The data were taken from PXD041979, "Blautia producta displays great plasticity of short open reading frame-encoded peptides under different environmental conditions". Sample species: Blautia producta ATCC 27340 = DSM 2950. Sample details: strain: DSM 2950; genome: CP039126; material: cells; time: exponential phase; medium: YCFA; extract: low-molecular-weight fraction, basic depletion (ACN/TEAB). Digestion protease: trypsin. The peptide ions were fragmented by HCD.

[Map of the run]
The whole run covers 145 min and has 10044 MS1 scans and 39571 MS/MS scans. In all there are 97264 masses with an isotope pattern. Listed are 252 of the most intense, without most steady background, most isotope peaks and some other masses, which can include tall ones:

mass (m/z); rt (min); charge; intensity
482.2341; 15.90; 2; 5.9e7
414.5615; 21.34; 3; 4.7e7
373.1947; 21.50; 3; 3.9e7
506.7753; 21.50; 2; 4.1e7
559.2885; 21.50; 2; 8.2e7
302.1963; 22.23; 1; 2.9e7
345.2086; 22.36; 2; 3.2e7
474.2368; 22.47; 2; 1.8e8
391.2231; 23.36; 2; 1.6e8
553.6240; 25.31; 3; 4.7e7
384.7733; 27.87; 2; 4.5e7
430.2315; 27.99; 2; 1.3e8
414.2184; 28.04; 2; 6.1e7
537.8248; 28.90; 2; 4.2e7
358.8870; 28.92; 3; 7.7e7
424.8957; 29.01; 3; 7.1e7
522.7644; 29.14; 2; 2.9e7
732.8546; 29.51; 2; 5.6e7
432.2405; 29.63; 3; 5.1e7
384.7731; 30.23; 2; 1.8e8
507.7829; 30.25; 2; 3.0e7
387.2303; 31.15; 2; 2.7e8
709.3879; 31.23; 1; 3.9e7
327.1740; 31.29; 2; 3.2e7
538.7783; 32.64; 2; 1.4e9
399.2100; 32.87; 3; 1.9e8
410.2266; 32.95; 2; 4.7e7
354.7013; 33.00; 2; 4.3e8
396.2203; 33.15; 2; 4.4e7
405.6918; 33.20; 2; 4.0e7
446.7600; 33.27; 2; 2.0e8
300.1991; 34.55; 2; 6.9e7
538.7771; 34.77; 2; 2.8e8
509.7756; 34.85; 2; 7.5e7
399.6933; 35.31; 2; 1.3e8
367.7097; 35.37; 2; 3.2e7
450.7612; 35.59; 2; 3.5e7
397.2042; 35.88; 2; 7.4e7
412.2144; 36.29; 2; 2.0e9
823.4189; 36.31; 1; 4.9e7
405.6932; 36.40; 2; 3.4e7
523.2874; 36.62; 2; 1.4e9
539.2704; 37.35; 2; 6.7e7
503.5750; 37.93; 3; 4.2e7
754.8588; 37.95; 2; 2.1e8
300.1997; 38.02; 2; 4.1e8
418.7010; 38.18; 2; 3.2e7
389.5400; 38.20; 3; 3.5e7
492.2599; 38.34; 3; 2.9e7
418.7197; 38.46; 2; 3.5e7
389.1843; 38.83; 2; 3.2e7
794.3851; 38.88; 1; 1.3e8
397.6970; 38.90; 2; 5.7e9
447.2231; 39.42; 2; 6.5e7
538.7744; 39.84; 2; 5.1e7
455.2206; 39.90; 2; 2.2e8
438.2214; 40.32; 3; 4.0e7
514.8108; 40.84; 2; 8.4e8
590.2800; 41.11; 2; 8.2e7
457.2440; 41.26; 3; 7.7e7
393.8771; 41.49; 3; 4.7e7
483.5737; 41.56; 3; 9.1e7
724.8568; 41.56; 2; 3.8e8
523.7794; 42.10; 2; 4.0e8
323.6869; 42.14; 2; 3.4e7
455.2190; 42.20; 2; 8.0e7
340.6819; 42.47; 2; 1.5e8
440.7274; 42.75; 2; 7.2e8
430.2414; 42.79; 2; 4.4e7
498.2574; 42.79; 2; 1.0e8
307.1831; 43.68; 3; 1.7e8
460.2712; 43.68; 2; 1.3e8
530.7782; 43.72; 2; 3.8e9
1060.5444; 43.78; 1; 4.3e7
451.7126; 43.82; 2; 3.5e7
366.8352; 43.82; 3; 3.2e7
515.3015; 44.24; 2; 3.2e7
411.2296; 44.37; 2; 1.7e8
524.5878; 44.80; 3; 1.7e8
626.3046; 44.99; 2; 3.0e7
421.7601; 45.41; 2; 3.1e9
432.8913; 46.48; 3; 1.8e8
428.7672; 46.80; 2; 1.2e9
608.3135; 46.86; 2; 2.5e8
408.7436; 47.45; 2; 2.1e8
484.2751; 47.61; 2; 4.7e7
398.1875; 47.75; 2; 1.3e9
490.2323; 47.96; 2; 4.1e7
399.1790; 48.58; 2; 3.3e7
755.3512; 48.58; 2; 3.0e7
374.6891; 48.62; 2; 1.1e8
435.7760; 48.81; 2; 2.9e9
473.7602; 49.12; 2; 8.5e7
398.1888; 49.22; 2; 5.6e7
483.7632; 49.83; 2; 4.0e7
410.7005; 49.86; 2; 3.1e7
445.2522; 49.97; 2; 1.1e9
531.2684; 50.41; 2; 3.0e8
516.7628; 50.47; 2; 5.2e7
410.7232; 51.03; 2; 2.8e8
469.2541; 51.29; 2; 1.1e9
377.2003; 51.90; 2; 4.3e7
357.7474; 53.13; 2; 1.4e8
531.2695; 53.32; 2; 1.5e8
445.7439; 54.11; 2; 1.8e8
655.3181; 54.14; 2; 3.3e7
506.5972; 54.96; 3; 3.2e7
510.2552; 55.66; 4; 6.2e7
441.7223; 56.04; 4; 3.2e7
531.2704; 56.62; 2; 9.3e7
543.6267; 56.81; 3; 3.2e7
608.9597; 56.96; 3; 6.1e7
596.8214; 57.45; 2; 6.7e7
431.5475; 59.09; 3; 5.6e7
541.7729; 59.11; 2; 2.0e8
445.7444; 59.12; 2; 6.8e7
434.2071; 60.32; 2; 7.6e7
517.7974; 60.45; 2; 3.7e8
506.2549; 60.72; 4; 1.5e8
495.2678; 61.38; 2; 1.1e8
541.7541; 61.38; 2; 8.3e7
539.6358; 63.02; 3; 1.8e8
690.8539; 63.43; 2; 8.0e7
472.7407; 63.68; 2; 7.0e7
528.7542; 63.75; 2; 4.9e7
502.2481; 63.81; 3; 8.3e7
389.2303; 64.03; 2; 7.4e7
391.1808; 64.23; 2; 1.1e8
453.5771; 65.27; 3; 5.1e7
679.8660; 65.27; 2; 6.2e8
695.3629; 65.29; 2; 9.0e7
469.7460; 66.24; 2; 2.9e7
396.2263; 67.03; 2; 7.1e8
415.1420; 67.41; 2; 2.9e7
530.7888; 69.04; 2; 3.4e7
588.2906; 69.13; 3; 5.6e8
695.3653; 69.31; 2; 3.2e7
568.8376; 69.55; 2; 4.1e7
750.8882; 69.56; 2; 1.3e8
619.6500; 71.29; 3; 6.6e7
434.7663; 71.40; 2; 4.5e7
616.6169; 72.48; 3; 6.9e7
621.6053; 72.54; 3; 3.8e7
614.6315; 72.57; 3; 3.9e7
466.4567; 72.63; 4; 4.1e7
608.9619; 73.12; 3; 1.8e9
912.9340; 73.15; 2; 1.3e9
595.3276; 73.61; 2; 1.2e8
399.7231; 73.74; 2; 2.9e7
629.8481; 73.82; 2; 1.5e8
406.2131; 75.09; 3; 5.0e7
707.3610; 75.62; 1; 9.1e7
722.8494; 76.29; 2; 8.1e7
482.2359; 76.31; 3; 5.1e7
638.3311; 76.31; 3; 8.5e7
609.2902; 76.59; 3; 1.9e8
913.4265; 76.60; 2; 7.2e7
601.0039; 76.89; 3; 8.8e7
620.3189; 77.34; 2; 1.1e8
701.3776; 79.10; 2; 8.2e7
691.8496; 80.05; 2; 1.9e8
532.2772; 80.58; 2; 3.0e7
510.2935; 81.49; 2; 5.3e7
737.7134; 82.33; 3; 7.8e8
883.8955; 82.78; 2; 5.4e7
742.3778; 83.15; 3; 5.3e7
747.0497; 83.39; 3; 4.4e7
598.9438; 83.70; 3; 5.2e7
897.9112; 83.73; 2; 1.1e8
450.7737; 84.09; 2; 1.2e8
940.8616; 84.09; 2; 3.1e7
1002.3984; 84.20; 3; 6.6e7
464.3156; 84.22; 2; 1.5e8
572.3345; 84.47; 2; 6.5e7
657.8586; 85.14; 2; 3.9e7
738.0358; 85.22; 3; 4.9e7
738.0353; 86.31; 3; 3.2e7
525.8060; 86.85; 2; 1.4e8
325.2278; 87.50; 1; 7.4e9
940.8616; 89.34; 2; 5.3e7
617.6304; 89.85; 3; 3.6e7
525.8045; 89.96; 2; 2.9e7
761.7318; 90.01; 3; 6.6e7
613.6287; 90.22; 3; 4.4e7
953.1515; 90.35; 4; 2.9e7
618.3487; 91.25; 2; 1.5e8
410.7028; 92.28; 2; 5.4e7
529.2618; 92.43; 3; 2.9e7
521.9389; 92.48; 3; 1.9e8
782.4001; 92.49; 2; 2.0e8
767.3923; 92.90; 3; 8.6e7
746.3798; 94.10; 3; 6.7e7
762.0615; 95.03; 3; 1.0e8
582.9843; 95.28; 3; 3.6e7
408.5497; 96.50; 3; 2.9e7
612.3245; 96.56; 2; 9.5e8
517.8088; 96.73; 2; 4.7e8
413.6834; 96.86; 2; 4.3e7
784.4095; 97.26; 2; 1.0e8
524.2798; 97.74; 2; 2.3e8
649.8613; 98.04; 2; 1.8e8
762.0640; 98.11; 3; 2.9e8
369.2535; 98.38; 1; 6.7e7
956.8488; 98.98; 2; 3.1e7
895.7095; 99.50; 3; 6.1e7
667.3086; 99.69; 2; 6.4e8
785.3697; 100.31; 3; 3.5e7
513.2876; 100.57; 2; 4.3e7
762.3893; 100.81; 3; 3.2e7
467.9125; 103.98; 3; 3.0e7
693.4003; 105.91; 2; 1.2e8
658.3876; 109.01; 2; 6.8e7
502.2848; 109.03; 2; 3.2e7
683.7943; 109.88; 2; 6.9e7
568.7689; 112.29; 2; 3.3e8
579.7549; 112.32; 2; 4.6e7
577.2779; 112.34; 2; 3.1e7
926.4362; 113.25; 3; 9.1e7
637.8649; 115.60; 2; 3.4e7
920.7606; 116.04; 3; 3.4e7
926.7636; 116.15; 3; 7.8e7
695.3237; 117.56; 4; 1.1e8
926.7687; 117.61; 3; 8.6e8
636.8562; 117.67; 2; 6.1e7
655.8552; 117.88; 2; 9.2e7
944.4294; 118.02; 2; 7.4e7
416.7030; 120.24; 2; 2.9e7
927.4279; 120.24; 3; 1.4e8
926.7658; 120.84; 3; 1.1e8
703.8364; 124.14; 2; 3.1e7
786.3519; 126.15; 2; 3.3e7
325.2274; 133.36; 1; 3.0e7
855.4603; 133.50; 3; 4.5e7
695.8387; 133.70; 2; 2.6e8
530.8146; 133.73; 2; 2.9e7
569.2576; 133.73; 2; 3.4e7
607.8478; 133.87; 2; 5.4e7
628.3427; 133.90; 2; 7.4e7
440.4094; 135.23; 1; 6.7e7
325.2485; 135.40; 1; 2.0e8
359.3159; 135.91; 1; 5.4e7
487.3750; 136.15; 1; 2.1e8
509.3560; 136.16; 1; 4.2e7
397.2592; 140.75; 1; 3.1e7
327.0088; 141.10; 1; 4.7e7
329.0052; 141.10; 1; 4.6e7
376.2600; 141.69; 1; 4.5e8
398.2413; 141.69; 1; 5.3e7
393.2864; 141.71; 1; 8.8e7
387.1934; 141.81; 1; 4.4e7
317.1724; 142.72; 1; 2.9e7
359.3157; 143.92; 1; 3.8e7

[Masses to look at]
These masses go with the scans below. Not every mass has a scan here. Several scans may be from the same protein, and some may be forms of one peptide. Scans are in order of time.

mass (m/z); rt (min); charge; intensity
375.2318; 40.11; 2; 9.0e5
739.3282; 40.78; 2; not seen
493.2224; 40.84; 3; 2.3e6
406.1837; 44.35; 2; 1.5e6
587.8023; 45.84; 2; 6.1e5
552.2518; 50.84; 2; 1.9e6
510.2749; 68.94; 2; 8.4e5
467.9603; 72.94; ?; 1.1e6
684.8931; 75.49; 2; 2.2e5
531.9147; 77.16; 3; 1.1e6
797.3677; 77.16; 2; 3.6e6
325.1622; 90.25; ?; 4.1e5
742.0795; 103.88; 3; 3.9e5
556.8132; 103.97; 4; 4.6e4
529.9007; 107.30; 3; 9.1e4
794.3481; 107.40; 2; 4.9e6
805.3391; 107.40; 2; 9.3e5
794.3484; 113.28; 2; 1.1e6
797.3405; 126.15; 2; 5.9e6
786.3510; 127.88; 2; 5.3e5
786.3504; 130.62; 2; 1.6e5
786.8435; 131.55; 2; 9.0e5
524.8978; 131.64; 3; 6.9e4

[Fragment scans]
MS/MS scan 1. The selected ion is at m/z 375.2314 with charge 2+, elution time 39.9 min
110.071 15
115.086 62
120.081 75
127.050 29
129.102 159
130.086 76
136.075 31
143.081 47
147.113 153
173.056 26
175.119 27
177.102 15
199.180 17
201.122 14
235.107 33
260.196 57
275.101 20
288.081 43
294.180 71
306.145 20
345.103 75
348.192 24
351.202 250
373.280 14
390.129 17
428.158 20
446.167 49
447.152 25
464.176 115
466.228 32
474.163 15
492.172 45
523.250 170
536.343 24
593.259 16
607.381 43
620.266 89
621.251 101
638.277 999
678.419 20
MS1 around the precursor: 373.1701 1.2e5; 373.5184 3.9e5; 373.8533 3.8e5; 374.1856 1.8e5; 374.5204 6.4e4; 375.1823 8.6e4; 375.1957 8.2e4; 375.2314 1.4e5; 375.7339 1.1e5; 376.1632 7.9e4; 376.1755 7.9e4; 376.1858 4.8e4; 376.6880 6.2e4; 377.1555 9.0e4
Annotation: 147.113 [y1 +K], 260.196 [y2 +L], 373.280 [y3 +I], 536.343 [y4 +Y], 607.381 [y5 +A], 678.419 [y6 +A], 143.081 [b2 +AA], 129.102 [y1-H2O], 130.086 [y1-NH3], 115.086 [a2], 136.075 [Imm-Y]
Top hit: AAAYILK
Conf.: secure
Other possibilities: none

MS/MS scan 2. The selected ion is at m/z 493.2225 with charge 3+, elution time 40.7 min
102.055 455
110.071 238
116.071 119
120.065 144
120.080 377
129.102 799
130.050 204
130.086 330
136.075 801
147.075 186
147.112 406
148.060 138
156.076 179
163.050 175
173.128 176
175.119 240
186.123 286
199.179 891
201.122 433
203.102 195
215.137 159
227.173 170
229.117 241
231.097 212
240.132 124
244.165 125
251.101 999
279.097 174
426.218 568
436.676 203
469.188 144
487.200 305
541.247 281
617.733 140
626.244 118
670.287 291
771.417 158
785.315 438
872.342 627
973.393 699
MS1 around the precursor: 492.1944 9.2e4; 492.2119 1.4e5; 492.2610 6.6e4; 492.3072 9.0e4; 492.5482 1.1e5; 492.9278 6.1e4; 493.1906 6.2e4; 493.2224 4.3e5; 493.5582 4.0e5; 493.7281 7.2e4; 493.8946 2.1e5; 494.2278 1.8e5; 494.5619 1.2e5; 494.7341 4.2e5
Annotation: 175.119 [y1 +R], 426.218 [y3 +HN], 541.247 [y4 +D], 670.287 [y5 +E], 785.315 [y6 +D], 872.342 [y7 +S], 436.676 [y7(2+)], 973.393 [y8 +T], 487.200 [y8(2+)], 626.244 [y10(2+) +DY], 227.173 [b2 +LL], 617.733 [y10-NH3(2+)], 199.179 [a2], 201.122 [internal-LD-CO], 229.117 [internal-LD], 251.101 [internal-DY-CO], 279.097 [internal-DY], 102.055 [Imm-E], 110.071 [Imm-H], 136.075 [Imm-Y]
Top hit: LLDYTSDEDHNR
Conf.: secure
Other possibilities: none

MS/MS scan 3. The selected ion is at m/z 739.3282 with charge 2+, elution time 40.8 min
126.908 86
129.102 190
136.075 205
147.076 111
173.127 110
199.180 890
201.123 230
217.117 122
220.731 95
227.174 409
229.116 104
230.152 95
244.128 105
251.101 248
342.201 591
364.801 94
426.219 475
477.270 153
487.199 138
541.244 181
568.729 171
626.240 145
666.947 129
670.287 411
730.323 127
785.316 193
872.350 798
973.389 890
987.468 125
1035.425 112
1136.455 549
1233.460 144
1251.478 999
Same neutral mass as scan 2, in a different charge state and at about the same time. The peaks in common include that scan's y3, y4, y5, y6, y7, y8, y8(2+) and y10(2+).
Annotation: 426.219 [y3 +HNR], 541.244 [y4 +D], 670.287 [y5 +E], 785.316 [y6 +D], 872.350 [y7 +S], 973.389 [y8 +T], 487.199 [y8(2+)], 1136.455 [y9 +Y], 568.729 [y9(2+)], 1251.478 [y10 +D], 626.240 [y10(2+)], 227.174 [b2 +LL], 342.201 [b3 +D], 1233.460 [y10-H2O], 199.180 [a2], 730.323 [parent-H2O(2+)], 201.123 [internal-LD-CO], 229.116 [internal-LD], 136.075 [Imm-Y]
Top hit: LLDYTSDEDHNR
Conf.: secure
Other possibilities: none

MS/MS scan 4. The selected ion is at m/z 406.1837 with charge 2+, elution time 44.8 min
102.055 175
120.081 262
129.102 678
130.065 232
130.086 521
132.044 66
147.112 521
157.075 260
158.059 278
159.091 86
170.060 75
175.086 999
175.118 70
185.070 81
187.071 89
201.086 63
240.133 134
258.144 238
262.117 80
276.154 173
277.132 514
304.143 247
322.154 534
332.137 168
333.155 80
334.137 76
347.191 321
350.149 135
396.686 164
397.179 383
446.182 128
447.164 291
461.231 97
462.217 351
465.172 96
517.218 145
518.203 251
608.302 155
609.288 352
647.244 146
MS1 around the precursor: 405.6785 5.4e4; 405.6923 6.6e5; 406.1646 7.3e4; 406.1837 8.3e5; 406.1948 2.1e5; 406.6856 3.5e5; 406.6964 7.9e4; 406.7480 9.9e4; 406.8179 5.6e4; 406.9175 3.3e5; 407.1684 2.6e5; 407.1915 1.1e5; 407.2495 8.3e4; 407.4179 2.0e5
Annotation: 147.112 [y1 +K], 276.154 [y2 +E], 347.191 [y3 +A], 334.137 [b3 +FEG], 129.102 [y1-H2O], 130.086 [y1-NH3], 258.144 [y2-H2O], 447.164 [b4-H2O], 518.203 [b5-H2O], 647.244 [b6-H2O], 397.179 [parent-H2O(2+)], 102.055 [Imm-E], 120.081 [Imm-F]
Top hit: FEGMAEK
Conf.: probable
Other possibilities: none

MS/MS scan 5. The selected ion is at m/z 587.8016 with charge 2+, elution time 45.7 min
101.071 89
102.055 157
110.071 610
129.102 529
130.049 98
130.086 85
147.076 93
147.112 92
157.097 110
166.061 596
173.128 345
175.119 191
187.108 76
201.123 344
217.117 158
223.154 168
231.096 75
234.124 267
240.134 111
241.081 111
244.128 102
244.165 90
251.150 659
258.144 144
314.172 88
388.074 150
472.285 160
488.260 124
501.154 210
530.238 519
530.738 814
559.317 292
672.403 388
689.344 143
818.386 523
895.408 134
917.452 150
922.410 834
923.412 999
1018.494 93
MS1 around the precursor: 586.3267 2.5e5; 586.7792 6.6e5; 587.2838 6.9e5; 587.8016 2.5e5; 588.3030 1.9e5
Annotation: 147.112 [y1 +K], 689.344 [y7], 818.386 [y8 +E], 917.452 [y9 +V], 1018.494 [y10 +T], 157.097 [b2 +GV], 258.144 [b3 +T], 130.086 [y1-NH3], 201.123 [y2-NH3], 240.134 [b3-H2O], 129.102 [a2], 102.055 [Imm-E]
Top hit: GVTVEDADAVAK
Conf.: probable
Other possibilities: none

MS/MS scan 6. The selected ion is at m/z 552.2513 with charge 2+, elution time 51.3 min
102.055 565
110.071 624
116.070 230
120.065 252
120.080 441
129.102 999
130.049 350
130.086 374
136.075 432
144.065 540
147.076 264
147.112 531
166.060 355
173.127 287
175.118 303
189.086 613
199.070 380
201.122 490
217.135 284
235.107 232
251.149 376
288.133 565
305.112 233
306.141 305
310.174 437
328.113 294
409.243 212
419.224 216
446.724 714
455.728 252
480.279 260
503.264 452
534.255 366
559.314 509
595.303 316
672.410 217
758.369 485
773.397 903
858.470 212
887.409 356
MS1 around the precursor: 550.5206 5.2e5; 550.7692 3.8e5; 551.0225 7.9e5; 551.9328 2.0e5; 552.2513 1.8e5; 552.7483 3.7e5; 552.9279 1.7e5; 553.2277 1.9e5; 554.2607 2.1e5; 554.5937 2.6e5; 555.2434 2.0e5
Annotation: 147.112 [y1 +K], 310.174 [y2 +Y], 409.243 [y3 +V], 480.279 [y4 +A], 595.303 [y5 +D], 758.369 [y6 +Y], 887.409 [y7 +E], 129.102 [y1-H2O], 130.086 [y1-NH3], 199.070 [b2-H2O], 328.113 [b3-H2O], 189.086 [a2], 102.055 [Imm-E], 136.075 [Imm-Y]
Top hit: DTEYDAVYK
Conf.: secure
Other possibilities: none

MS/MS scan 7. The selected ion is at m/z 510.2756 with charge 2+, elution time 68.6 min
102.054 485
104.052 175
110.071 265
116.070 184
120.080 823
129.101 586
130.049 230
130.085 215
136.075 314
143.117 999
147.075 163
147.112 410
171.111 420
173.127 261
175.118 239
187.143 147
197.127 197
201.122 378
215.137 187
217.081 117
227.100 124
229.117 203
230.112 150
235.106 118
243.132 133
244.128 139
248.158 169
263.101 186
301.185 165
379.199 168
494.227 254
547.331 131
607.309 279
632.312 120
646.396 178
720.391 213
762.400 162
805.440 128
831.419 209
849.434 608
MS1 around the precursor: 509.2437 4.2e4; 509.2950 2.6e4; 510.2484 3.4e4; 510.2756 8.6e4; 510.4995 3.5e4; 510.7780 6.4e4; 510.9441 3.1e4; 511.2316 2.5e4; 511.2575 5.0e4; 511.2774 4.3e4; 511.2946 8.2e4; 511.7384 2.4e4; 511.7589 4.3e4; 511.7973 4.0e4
Annotation: 147.112 [y1 +K], 248.158 [y2 +T], 379.199 [y3 +M], 494.227 [y4 +D], 607.309 [y5 +I], 720.391 [y6 +L], 849.434 [y7 +E], 171.111 [b2 +AV], 129.101 [y1-H2O], 130.085 [y1-NH3], 831.419 [y7-H2O], 143.117 [a2], 102.054 [Imm-E], 104.052 [Imm-M]
Top hit: AVELIDMTK
Conf.: secure
Other possibilities: none

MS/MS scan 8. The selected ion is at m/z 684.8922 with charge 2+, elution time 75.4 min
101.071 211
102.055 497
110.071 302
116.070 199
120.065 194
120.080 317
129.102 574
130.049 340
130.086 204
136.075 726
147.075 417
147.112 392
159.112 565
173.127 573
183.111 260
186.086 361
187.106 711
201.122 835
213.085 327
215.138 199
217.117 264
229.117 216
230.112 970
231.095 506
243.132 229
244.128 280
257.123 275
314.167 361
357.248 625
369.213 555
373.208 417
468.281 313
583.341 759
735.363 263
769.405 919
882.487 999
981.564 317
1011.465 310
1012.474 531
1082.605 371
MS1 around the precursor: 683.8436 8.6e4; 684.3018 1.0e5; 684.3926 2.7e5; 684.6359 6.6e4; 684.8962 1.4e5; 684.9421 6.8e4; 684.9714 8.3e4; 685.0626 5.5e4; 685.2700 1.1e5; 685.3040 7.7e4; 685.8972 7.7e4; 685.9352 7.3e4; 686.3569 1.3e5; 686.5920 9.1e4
Annotation: 147.112 [y1 +K], 357.248 [y3 +PL], 583.341 [y5 +PE], 769.405 [y7 +GE], 981.564 [y9 +VI], 1082.605 [y10 +T], 187.106 [b2 +SV], 882.487 [b9], 129.102 [y1-H2O], 130.086 [y1-NH3], 369.213 [b4-H2O], 468.281 [b5-H2O], 159.112 [a2], 102.055 [Imm-E]
Top hit: SVVTVIGEPEPLK as its M+1 isotope
Conf.: secure
Other possibilities: none

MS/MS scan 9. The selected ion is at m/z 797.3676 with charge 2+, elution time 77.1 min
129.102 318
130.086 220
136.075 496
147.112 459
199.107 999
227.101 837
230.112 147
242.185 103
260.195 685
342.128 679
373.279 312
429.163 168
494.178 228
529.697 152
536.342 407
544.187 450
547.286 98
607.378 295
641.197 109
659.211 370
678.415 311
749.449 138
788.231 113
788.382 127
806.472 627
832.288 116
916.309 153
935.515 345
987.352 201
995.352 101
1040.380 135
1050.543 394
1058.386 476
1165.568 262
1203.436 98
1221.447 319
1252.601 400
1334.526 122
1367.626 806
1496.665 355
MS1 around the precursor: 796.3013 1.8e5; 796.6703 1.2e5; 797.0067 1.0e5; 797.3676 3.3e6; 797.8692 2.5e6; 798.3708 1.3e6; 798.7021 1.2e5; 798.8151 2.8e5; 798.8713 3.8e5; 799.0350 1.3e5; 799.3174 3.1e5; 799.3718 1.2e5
Against scan 1, this peptide measures about 844.27 Da heavier. Shared peaks include that scan's y1, y2, y3, y4, y5 and y6. Moved by the same mass: scan 1's b2 to 987.352 (b10 here).
Annotation: 147.112 [y1 +K], 260.195 [y2 +L], 373.279 [y3 +I], 536.342 [y4 +Y], 607.378 [y5 +A], 678.415 [y6 +A], 749.449 [y7 +A], 806.472 [y8 +G], 935.515 [y9 +E], 1050.543 [y10 +D], 1165.568 [y11 +D], 1252.601 [y12 +S], 1367.626 [y13 +D], 1496.665 [y14 +E], 227.101 [b2 +PE], 342.128 [b3 +D], 429.163 [b4 +S], 544.187 [b5 +D], 659.211 [b6 +D], 916.309 [b9 +EGA], 987.352 [b10 +A], 1058.386 [b11 +A], 1221.447 [b12 +Y], 1334.526 [b13 +I], 129.102 [y1-H2O], 130.086 [y1-NH3], 242.185 [y2-H2O], 641.197 [b6-H2O], 1040.380 [b11-H2O], 1203.436 [b12-H2O], 199.107 [a2], 136.075 [Imm-Y]
Top hit: PEDSDDEGAAAYILK
Conf.: secure
Other possibilities: none

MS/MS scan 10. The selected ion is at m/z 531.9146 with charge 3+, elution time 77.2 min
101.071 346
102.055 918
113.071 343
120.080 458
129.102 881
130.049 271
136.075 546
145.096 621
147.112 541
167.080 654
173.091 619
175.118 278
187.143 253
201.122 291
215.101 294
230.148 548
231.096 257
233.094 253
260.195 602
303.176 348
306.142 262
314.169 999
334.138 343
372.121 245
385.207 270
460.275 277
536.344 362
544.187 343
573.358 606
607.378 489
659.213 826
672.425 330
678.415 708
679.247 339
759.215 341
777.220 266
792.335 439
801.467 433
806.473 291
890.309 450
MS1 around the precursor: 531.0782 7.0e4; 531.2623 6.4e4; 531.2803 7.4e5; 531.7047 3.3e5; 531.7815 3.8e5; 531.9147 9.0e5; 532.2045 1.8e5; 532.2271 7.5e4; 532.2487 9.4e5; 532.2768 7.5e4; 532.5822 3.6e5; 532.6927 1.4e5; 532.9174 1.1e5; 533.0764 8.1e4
Same neutral mass as scan 9, at another charge and at about the same time. Shared peaks include that scan's b5, b6, y1, y2, y4, y5, y6 and y8.
Annotation: 147.112 [y1 +K], 260.195 [y2 +L], 187.143 [y3(2+) +I], 536.344 [y4 +Y], 607.378 [y5 +A], 678.415 [y6 +A], 806.473 [y8 +GA], 544.187 [b5], 659.213 [b6 +D], 129.102 [y1-H2O], 306.142 [internal-AAY], 102.055 [Imm-E], 136.075 [Imm-Y]
Top hit: PEDSDDEGAAAYILK
Conf.: secure
Other possibilities: none

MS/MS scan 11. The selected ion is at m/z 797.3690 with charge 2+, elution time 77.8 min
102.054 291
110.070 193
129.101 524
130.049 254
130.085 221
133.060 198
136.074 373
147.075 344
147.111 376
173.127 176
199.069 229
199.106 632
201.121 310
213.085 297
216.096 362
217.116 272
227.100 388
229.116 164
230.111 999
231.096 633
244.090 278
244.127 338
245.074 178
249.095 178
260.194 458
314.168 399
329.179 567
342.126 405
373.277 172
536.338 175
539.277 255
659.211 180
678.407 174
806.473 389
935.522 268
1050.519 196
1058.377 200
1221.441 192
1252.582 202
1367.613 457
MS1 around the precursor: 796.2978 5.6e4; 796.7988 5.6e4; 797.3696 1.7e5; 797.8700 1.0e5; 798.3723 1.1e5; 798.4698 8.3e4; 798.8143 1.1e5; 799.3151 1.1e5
The same neutral mass as scan 10, at another charge. Recurring here: that scan's b6, y1, y2, y4, y6 and y8.
Annotation: 147.111 [y1 +K], 260.194 [y2 +L], 373.277 [y3 +I], 536.338 [y4 +Y], 678.407 [y6 +AA], 806.473 [y8 +GA], 1252.582 [y12], 1367.613 [y13 +D], 227.100 [b2 +PE], 342.126 [b3 +D], 659.211 [b6 +SDD], 1058.377 [b11], 1221.441 [b12 +Y], 129.101 [y1-H2O], 130.085 [y1-NH3], 199.106 [a2], 245.074 [internal-ED], 102.054 [Imm-E], 136.074 [Imm-Y]
Top hit: PEDSDDEGAAAYILK
Conf.: secure
Other possibilities: none

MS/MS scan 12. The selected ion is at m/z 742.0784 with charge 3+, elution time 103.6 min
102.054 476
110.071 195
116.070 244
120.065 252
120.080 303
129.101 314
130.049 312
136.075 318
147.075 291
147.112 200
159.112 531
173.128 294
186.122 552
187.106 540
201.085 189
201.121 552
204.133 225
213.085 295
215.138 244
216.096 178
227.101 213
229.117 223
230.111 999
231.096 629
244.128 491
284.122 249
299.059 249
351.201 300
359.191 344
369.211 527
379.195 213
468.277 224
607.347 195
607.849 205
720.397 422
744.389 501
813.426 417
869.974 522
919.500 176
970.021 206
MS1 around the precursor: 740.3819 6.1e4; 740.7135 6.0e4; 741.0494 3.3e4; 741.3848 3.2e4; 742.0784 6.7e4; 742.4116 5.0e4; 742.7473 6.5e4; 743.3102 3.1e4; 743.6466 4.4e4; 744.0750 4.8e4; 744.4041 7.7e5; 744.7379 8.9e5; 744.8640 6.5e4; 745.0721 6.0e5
Annotation: 147.112 [y1 +K], 204.133 [y2 +G], 159.112 [y3(2+) +I], 607.347 [y12(2+)], 720.397 [y14(2+) +PE], 813.426 [y16(2+) +GE], 869.974 [y17(2+) +I], 919.500 [y18(2+) +V], 970.021 [y19(2+) +T], 187.106 [b2 +SV], 129.101 [y1-H2O], 186.122 [y2-H2O], 369.211 [b4-H2O], 468.277 [b5-H2O], 284.122 [internal-GEP], 102.054 [Imm-E], 607.849 [y12(2+) M+1]
Top hit: SVVTVIGEPEPLKDAMVAAIGK
Conf.: probable
Other possibilities: none

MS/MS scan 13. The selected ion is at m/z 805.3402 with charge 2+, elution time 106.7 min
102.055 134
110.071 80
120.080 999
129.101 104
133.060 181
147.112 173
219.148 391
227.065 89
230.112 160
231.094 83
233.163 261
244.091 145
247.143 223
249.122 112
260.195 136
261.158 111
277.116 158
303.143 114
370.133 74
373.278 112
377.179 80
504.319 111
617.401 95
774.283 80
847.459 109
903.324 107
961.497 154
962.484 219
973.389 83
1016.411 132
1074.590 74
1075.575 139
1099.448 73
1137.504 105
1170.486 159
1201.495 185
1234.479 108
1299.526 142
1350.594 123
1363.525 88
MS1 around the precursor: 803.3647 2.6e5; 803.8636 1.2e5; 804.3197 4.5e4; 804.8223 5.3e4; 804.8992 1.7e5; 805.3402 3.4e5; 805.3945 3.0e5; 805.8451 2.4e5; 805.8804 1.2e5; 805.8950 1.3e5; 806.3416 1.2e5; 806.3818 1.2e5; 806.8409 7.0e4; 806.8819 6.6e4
Annotation: 133.060 [y1 +N], 774.283 [y6], 903.324 [y7 +E], 1016.411 [y8 +L], 1234.479 [y10 +AM(+15.99)], 1363.525 [y11 +E], 247.143 [b2 +VF], 1201.495 [b10], 244.091 [y2-H2O], 1099.448 [y9-CH4SO], 1170.486 [y10-CH4SO], 1299.526 [y11-CH4SO], 1137.504 [b10-CH4SO], 219.148 [a2], 249.122 [internal-FE-CO], 277.116 [internal-FE], 102.055 [Imm-E], 120.080 [Imm-F]
Top hit: VFEAM(+15.99)LEDVEFEN plus a sodium ion in place of a proton (+21.982 Da), site not determined
Conf.: probable
Other possibilities: none

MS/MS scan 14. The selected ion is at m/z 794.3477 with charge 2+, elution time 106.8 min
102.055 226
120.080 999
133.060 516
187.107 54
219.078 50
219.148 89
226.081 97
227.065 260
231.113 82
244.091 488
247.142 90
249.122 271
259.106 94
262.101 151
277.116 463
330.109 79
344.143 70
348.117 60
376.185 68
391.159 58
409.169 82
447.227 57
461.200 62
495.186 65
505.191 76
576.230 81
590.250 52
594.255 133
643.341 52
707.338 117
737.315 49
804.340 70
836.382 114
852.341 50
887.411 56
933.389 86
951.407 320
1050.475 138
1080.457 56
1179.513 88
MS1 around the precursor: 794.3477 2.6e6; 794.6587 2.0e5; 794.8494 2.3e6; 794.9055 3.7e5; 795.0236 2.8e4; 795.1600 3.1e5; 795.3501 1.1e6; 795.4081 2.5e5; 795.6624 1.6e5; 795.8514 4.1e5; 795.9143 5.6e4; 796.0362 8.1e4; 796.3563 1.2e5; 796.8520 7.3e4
Relative to scan 13, the neutral mass is about 21.98 Da lighter. Recurring here: scan 13's b2 and y1. Moved by the same mass: scan 13's b10 to 1179.513.
Annotation: 133.060 [y1 +N], 262.101 [y2 +E], 409.169 [y3 +F], 247.142 [b2 +VF], 376.185 [b3 +E], 594.255 [b5 +AM(+15.99)], 707.338 [b6 +L], 836.382 [b7 +E], 951.407 [b8 +D], 1050.475 [b9 +V], 1179.513 [b10 +E], 244.091 [y2-H2O], 391.159 [y3-H2O], 643.341 [b6-CH4SO], 887.411 [b8-CH4SO], 933.389 [b8-H2O], 219.148 [a2], 219.078 [internal-AM(+15.99)], 249.122 [internal-FE-CO], 259.106 [internal-FE-H2O], 277.116 [internal-FE], 330.109 [internal-EAM(+15.99)-H2O], 344.143 [internal-EDV], 348.117 [internal-EAM(+15.99)], 461.200 [internal-EAM(+15.99)L], 495.186 [internal-FEAM(+15.99)], 505.191 [internal-M(+15.99)LED], 102.055 [Imm-E], 120.080 [Imm-F]
Top hit: VFEAM(+15.99)LEDVEFEN
Conf.: secure
Other possibilities: none

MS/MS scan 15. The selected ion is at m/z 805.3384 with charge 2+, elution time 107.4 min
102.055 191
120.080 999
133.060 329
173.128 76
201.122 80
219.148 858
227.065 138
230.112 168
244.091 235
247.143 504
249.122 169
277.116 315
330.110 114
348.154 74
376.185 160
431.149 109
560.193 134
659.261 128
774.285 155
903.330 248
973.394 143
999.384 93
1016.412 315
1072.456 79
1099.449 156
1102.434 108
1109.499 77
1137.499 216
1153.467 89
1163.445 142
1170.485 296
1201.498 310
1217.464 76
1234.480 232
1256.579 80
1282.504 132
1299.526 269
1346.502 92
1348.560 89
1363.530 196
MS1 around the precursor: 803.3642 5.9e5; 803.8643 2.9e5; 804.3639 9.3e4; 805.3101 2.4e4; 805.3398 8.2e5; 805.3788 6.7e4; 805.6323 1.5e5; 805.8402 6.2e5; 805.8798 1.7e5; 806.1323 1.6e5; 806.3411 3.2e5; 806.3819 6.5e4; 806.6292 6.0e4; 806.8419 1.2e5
Same precursor as scan 13. The peaks in common include scan 13's b2, b10, y1, y6, y7, y8, y10 and y11.
Annotation: 133.060 [y1 +N], 560.193 [y4 +E(+21.98)FE], 659.261 [y5 +V], 774.285 [y6 +D], 903.330 [y7 +E], 1016.412 [y8 +L], 1163.445 [y9 +M(+15.99)], 1234.480 [y10 +A], 1363.530 [y11 +E], 247.143 [b2 +VF], 376.185 [b3 +E], 1201.498 [b10], 1348.560 [b11 +F], 244.091 [y2-H2O], 999.384 [y8-NH3], 1099.449 [y9-CH4SO], 1170.485 [y10-CH4SO], 1217.464 [y10-NH3], 1299.526 [y11-CH4SO], 1346.502 [y11-NH3], 1137.499 [b10-CH4SO], 219.148 [a2], 249.122 [internal-FE-CO], 277.116 [internal-FE], 348.154 [internal-FEA], 102.055 [Imm-E], 120.080 [Imm-F]
Top hit: VFEAM(+15.99)LEDVEFEN + a sodium ion in place of a proton (+21.982 Da) (site open)
Conf.: probable
Other possibilities: none

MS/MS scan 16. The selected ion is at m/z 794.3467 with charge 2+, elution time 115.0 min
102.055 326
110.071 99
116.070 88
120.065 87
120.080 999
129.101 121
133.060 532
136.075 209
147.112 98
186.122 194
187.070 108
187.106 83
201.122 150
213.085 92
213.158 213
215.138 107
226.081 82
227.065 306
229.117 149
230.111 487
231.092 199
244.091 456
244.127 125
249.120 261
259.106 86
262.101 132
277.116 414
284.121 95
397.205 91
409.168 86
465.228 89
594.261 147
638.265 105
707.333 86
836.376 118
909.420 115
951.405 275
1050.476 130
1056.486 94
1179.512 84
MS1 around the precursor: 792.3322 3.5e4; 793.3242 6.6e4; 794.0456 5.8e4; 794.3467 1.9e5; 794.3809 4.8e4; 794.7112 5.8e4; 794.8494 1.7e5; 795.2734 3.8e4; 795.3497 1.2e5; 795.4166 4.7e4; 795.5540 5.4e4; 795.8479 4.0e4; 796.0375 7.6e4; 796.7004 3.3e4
The same precursor as scan 14, but 8 min later. Recurring here: scan 14's b6, b7, b8, b9, b10, y1, y2 and y3.
Annotation: 133.060 [y1 +N], 262.101 [y2 +E], 409.168 [y3 +F], 594.261 [b5], 707.333 [b6 +L], 836.376 [b7 +E], 951.405 [b8 +D], 1050.476 [b9 +V], 1179.512 [b10 +E], 244.091 [y2-H2O], 102.055 [Imm-E], 120.080 [Imm-F]
Top hit: VFEAM(+15.99)LEDVEFEN
Conf.: secure
Other possibilities: none

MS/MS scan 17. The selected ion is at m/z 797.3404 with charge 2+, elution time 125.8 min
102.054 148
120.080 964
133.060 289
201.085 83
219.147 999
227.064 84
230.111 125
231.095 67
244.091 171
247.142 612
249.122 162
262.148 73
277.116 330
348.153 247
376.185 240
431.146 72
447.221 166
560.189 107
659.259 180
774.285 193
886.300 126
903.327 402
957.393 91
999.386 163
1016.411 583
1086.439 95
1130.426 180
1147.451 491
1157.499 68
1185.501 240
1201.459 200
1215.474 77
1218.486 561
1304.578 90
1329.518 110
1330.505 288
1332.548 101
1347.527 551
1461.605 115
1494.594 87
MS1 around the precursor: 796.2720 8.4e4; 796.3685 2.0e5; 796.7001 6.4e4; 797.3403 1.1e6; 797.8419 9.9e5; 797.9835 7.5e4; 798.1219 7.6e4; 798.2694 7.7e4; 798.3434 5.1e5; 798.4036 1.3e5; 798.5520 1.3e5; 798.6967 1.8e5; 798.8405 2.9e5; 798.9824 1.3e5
Relative to scan 15, this peptide measures about 16.00 Da lighter. The peaks in common include scan 15's b2, b3, y1, y4, y5, y6, y7 and y8. Moved by the same mass: that scan's b10 to 1185.501, y9 to 1147.451, y10 to 1218.486, y11 to 1347.527.
Annotation: 133.060 [y1 +N], 560.189 [y4 +E(+21.98)FE], 659.259 [y5 +V], 774.285 [y6 +D], 903.327 [y7 +E], 1016.411 [y8 +L], 1147.451 [y9 +M], 1218.486 [y10 +A], 1347.527 [y11 +E], 1494.594 [y12 +F], 247.142 [b2 +VF], 376.185 [b3 +E], 447.221 [b4 +A], 1185.501 [b10], 1461.605 [b12 +FE], 244.091 [y2-H2O], 886.300 [y7-NH3], 999.386 [y8-NH3], 1130.426 [y9-NH3], 1201.459 [y10-NH3], 1329.518 [y11-H2O], 1330.505 [y11-NH3], 219.147 [a2], 1157.499 [a10], 201.085 [internal-EA], 249.122 [internal-FE-CO], 277.116 [internal-FE], 348.153 [internal-FEA], 102.054 [Imm-E], 120.080 [Imm-F]
Top hit: VFEAMLEDVEFEN with a sodium ion in place of a proton (+21.982 Da) (unlocalised)
Conf.: probable
Other possibilities: none

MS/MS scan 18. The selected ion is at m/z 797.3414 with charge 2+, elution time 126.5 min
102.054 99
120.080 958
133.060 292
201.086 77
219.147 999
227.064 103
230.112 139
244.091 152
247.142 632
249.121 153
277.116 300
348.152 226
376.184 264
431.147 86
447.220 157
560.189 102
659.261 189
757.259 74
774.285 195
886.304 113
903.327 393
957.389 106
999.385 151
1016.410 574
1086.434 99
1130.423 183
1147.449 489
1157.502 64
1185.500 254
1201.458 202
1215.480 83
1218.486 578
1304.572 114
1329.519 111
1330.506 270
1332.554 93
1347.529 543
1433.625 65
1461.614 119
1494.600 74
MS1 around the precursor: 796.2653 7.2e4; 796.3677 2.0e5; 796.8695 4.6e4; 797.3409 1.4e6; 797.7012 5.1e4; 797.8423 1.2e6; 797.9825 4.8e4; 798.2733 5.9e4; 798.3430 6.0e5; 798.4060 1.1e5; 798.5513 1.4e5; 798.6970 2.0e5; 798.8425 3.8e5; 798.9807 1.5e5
The same precursor as scan 17. Recurring here: scan 17's y5, y6, y7, y8, y9, y10, y11 and y12.
Annotation: 133.060 [y1 +N], 560.189 [y4 +E(+21.98)FE], 659.261 [y5 +V], 774.285 [y6 +D], 903.327 [y7 +E], 1016.410 [y8 +L], 1147.449 [y9 +M], 1218.486 [y10 +A], 1347.529 [y11 +E], 1494.600 [y12 +F], 247.142 [b2 +VF], 376.184 [b3 +E], 447.220 [b4 +A], 1185.500 [b10], 1461.614 [b12 +FE], 244.091 [y2-H2O], 757.259 [y6-NH3], 886.304 [y7-NH3], 999.385 [y8-NH3], 1130.423 [y9-NH3], 1201.458 [y10-NH3], 1329.519 [y11-H2O], 1330.506 [y11-NH3], 219.147 [a2], 1157.502 [a10], 201.086 [internal-EA], 249.121 [internal-FE-CO], 277.116 [internal-FE], 348.152 [internal-FEA], 102.054 [Imm-E], 120.080 [Imm-F]
Top hit: VFEAMLEDVEFEN + a sodium ion in place of a proton (+21.982 Da) (site open)
Conf.: probable
Other possibilities: none

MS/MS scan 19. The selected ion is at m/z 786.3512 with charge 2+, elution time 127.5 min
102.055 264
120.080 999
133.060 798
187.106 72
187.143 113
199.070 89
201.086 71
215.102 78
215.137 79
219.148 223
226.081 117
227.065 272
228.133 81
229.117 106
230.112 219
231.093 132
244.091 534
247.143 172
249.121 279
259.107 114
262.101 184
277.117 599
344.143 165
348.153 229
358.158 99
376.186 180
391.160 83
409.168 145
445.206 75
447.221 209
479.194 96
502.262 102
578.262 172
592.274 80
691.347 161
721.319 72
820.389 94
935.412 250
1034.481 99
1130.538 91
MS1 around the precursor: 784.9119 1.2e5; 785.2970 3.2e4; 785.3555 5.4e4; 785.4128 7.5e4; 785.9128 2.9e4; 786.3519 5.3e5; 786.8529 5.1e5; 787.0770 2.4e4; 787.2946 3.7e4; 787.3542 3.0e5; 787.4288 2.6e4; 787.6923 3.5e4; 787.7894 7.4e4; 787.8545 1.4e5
Against scan 16, this peptide measures about 15.99 Da lighter. Shared peaks include scan 16's y1, y2 and y3. Moved by the same mass: scan 16's b5 to 578.262, b6 to 691.347, b7 to 820.389, b8 to 935.412, b9 to 1034.481.
Annotation: 133.060 [y1 +N], 262.101 [y2 +E], 409.168 [y3 +F], 247.143 [b2 +VF], 376.186 [b3 +E], 447.221 [b4 +A], 578.262 [b5 +M], 691.347 [b6 +L], 820.389 [b7 +E], 935.412 [b8 +D], 1034.481 [b9 +V], 244.091 [y2-H2O], 391.160 [y3-H2O], 219.148 [a2], 187.106 [internal-DV-CO], 201.086 [internal-EA], 215.102 [internal-DV], 229.117 [internal-VE], 249.121 [internal-FE-CO], 259.107 [internal-FE-H2O], 277.117 [internal-FE], 344.143 [internal-EDV], 348.153 [internal-FEA], 358.158 [internal-LED], 479.194 [internal-FEAM], 102.055 [Imm-E], 120.080 [Imm-F]
Top hit: VFEAMLEDVEFEN
Conf.: secure
Other possibilities: none

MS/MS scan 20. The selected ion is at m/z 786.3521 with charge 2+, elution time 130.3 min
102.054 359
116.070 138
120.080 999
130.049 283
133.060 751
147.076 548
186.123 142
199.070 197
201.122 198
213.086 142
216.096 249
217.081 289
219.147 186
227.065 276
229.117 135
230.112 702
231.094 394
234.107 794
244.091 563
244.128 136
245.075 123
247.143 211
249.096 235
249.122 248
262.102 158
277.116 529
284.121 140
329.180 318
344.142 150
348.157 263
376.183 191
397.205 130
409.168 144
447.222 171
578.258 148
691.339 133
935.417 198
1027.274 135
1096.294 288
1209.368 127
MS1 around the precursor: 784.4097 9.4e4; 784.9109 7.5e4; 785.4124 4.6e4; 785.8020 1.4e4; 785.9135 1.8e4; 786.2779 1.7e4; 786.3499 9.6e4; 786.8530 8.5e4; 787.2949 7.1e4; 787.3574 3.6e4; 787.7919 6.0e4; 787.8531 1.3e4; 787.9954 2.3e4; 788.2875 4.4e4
The same precursor as scan 19, but 3 min later. Shared peaks include scan 19's b3, b4, b5, b6, b8, y1, y2 and y3.
Annotation: 133.060 [y1 +N], 262.102 [y2 +E], 409.168 [y3 +F], 247.143 [b2 +VF], 376.183 [b3 +E], 447.222 [b4 +A], 578.258 [b5 +M], 691.339 [b6 +L], 935.417 [b8 +ED], 244.091 [y2-H2O], 245.075 [y2-NH3], 219.147 [a2], 344.142 [internal-EDV], 102.054 [Imm-E], 120.080 [Imm-F]
Top hit: VFEAMLEDVEFEN
Conf.: secure
Other possibilities: none

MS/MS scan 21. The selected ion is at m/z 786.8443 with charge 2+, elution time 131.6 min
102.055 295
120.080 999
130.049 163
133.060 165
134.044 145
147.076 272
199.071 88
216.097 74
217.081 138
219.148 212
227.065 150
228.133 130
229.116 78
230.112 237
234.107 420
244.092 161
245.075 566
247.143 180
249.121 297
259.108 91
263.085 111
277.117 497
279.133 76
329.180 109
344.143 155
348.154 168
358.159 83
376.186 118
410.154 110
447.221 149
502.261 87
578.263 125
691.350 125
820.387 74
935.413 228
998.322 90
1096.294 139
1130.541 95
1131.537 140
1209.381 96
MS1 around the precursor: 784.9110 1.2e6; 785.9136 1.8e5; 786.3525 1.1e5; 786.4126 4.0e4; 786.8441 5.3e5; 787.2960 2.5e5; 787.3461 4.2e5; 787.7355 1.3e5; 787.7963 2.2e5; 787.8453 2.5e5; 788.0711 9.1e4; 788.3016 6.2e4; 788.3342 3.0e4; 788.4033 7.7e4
Relative to scan 20, this peptide measures about 0.98 Da heavier. The peaks in common include scan 20's b2, b3, b4, b5, b6 and b8. Moved by the same mass: that scan's y1 to 134.044, y2 to 263.085, y3 to 410.154.
Annotation: 134.044 [y1 +N(+0.98)], 263.085 [y2 +E], 410.154 [y3 +F], 247.143 [b2 +VF], 376.186 [b3 +E], 447.221 [b4 +A], 578.263 [b5 +M], 691.350 [b6 +L], 820.387 [b7 +E], 935.413 [b8 +D], 245.075 [y2-H2O], 219.148 [a2], 229.116 [internal-VE], 249.121 [internal-FE-CO], 259.108 [internal-FE-H2O], 277.117 [internal-FE], 344.143 [internal-EDV], 348.154 [internal-FEA], 358.159 [internal-LED], 102.055 [Imm-E], 120.080 [Imm-F]
Top hit: VFEAMLEDVEFEN(+0.98)
Conf.: probable
Other possibilities: none

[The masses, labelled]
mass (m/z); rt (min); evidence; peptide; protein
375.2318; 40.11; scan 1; AAAYILK; DUF1292 domain-containing protein (A0ABX6JC28)
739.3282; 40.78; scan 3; LLDYTSDEDHNR; ftcD
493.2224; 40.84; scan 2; LLDYTSDEDHNR; ftcD
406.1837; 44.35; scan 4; FEGMAEK; ftcD
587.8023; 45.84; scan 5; GVTVEDADAVAK; ftcD
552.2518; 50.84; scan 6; DTEYDAVYK; DUF1292 domain-containing protein (A0ABX6JC28)
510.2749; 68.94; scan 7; AVELIDMTK; ftcD
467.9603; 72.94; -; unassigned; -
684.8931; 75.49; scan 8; SVVTVIGEPEPLK as its M+1 isotope; ftcD
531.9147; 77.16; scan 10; PEDSDDEGAAAYILK; DUF1292 domain-containing protein (A0ABX6JC28)
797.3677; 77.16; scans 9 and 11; PEDSDDEGAAAYILK; DUF1292 domain-containing protein (A0ABX6JC28)
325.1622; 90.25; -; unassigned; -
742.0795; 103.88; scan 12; SVVTVIGEPEPLKDAMVAAIGK; ftcD
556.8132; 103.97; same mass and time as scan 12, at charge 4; SVVTVIGEPEPLKDAMVAAIGK; ftcD
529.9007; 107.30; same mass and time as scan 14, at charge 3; VFEAM(+15.99)LEDVEFEN; DUF1292 domain-containing protein (A0ABX6JC28)
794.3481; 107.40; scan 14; VFEAM(+15.99)LEDVEFEN; DUF1292 domain-containing protein (A0ABX6JC28)
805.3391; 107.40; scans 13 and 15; VFEAM(+15.99)LEDVEFEN, carrying a sodium ion in place of a proton (+21.982 Da) at an undetermined site; DUF1292 domain-containing protein (A0ABX6JC28)
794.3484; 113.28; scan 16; VFEAM(+15.99)LEDVEFEN; DUF1292 domain-containing protein (A0ABX6JC28)
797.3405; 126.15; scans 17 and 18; VFEAMLEDVEFEN, carrying a sodium ion in place of a proton (+21.982 Da) at an undetermined site; DUF1292 domain-containing protein (A0ABX6JC28)
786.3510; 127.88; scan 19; VFEAMLEDVEFEN; DUF1292 domain-containing protein (A0ABX6JC28)
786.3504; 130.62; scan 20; VFEAMLEDVEFEN; DUF1292 domain-containing protein (A0ABX6JC28)
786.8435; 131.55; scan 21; VFEAMLEDVEFEN(+0.98); DUF1292 domain-containing protein (A0ABX6JC28)
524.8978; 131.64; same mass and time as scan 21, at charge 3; VFEAMLEDVEFEN(+0.98); DUF1292 domain-containing protein (A0ABX6JC28)

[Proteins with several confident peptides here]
- Scans 1, 6, 9, 10, 11, 13, 14, 15, 16, 17, 18, 19, 20 and 21: 4 peptides of DUF1292 domain-containing protein (GXM18_20590, A0ABX6JC28). These scans cover residues 35-49 and 67-88 of its 88 residues.
- Scans 2, 3, 4, 5, 7, 8 and 12: 6 peptides of glutamate formimidoyltransferase (ftcD, A0ABX6J567). These scans cover residues 35-77, 98-109 and 146-152 of its 297 residues.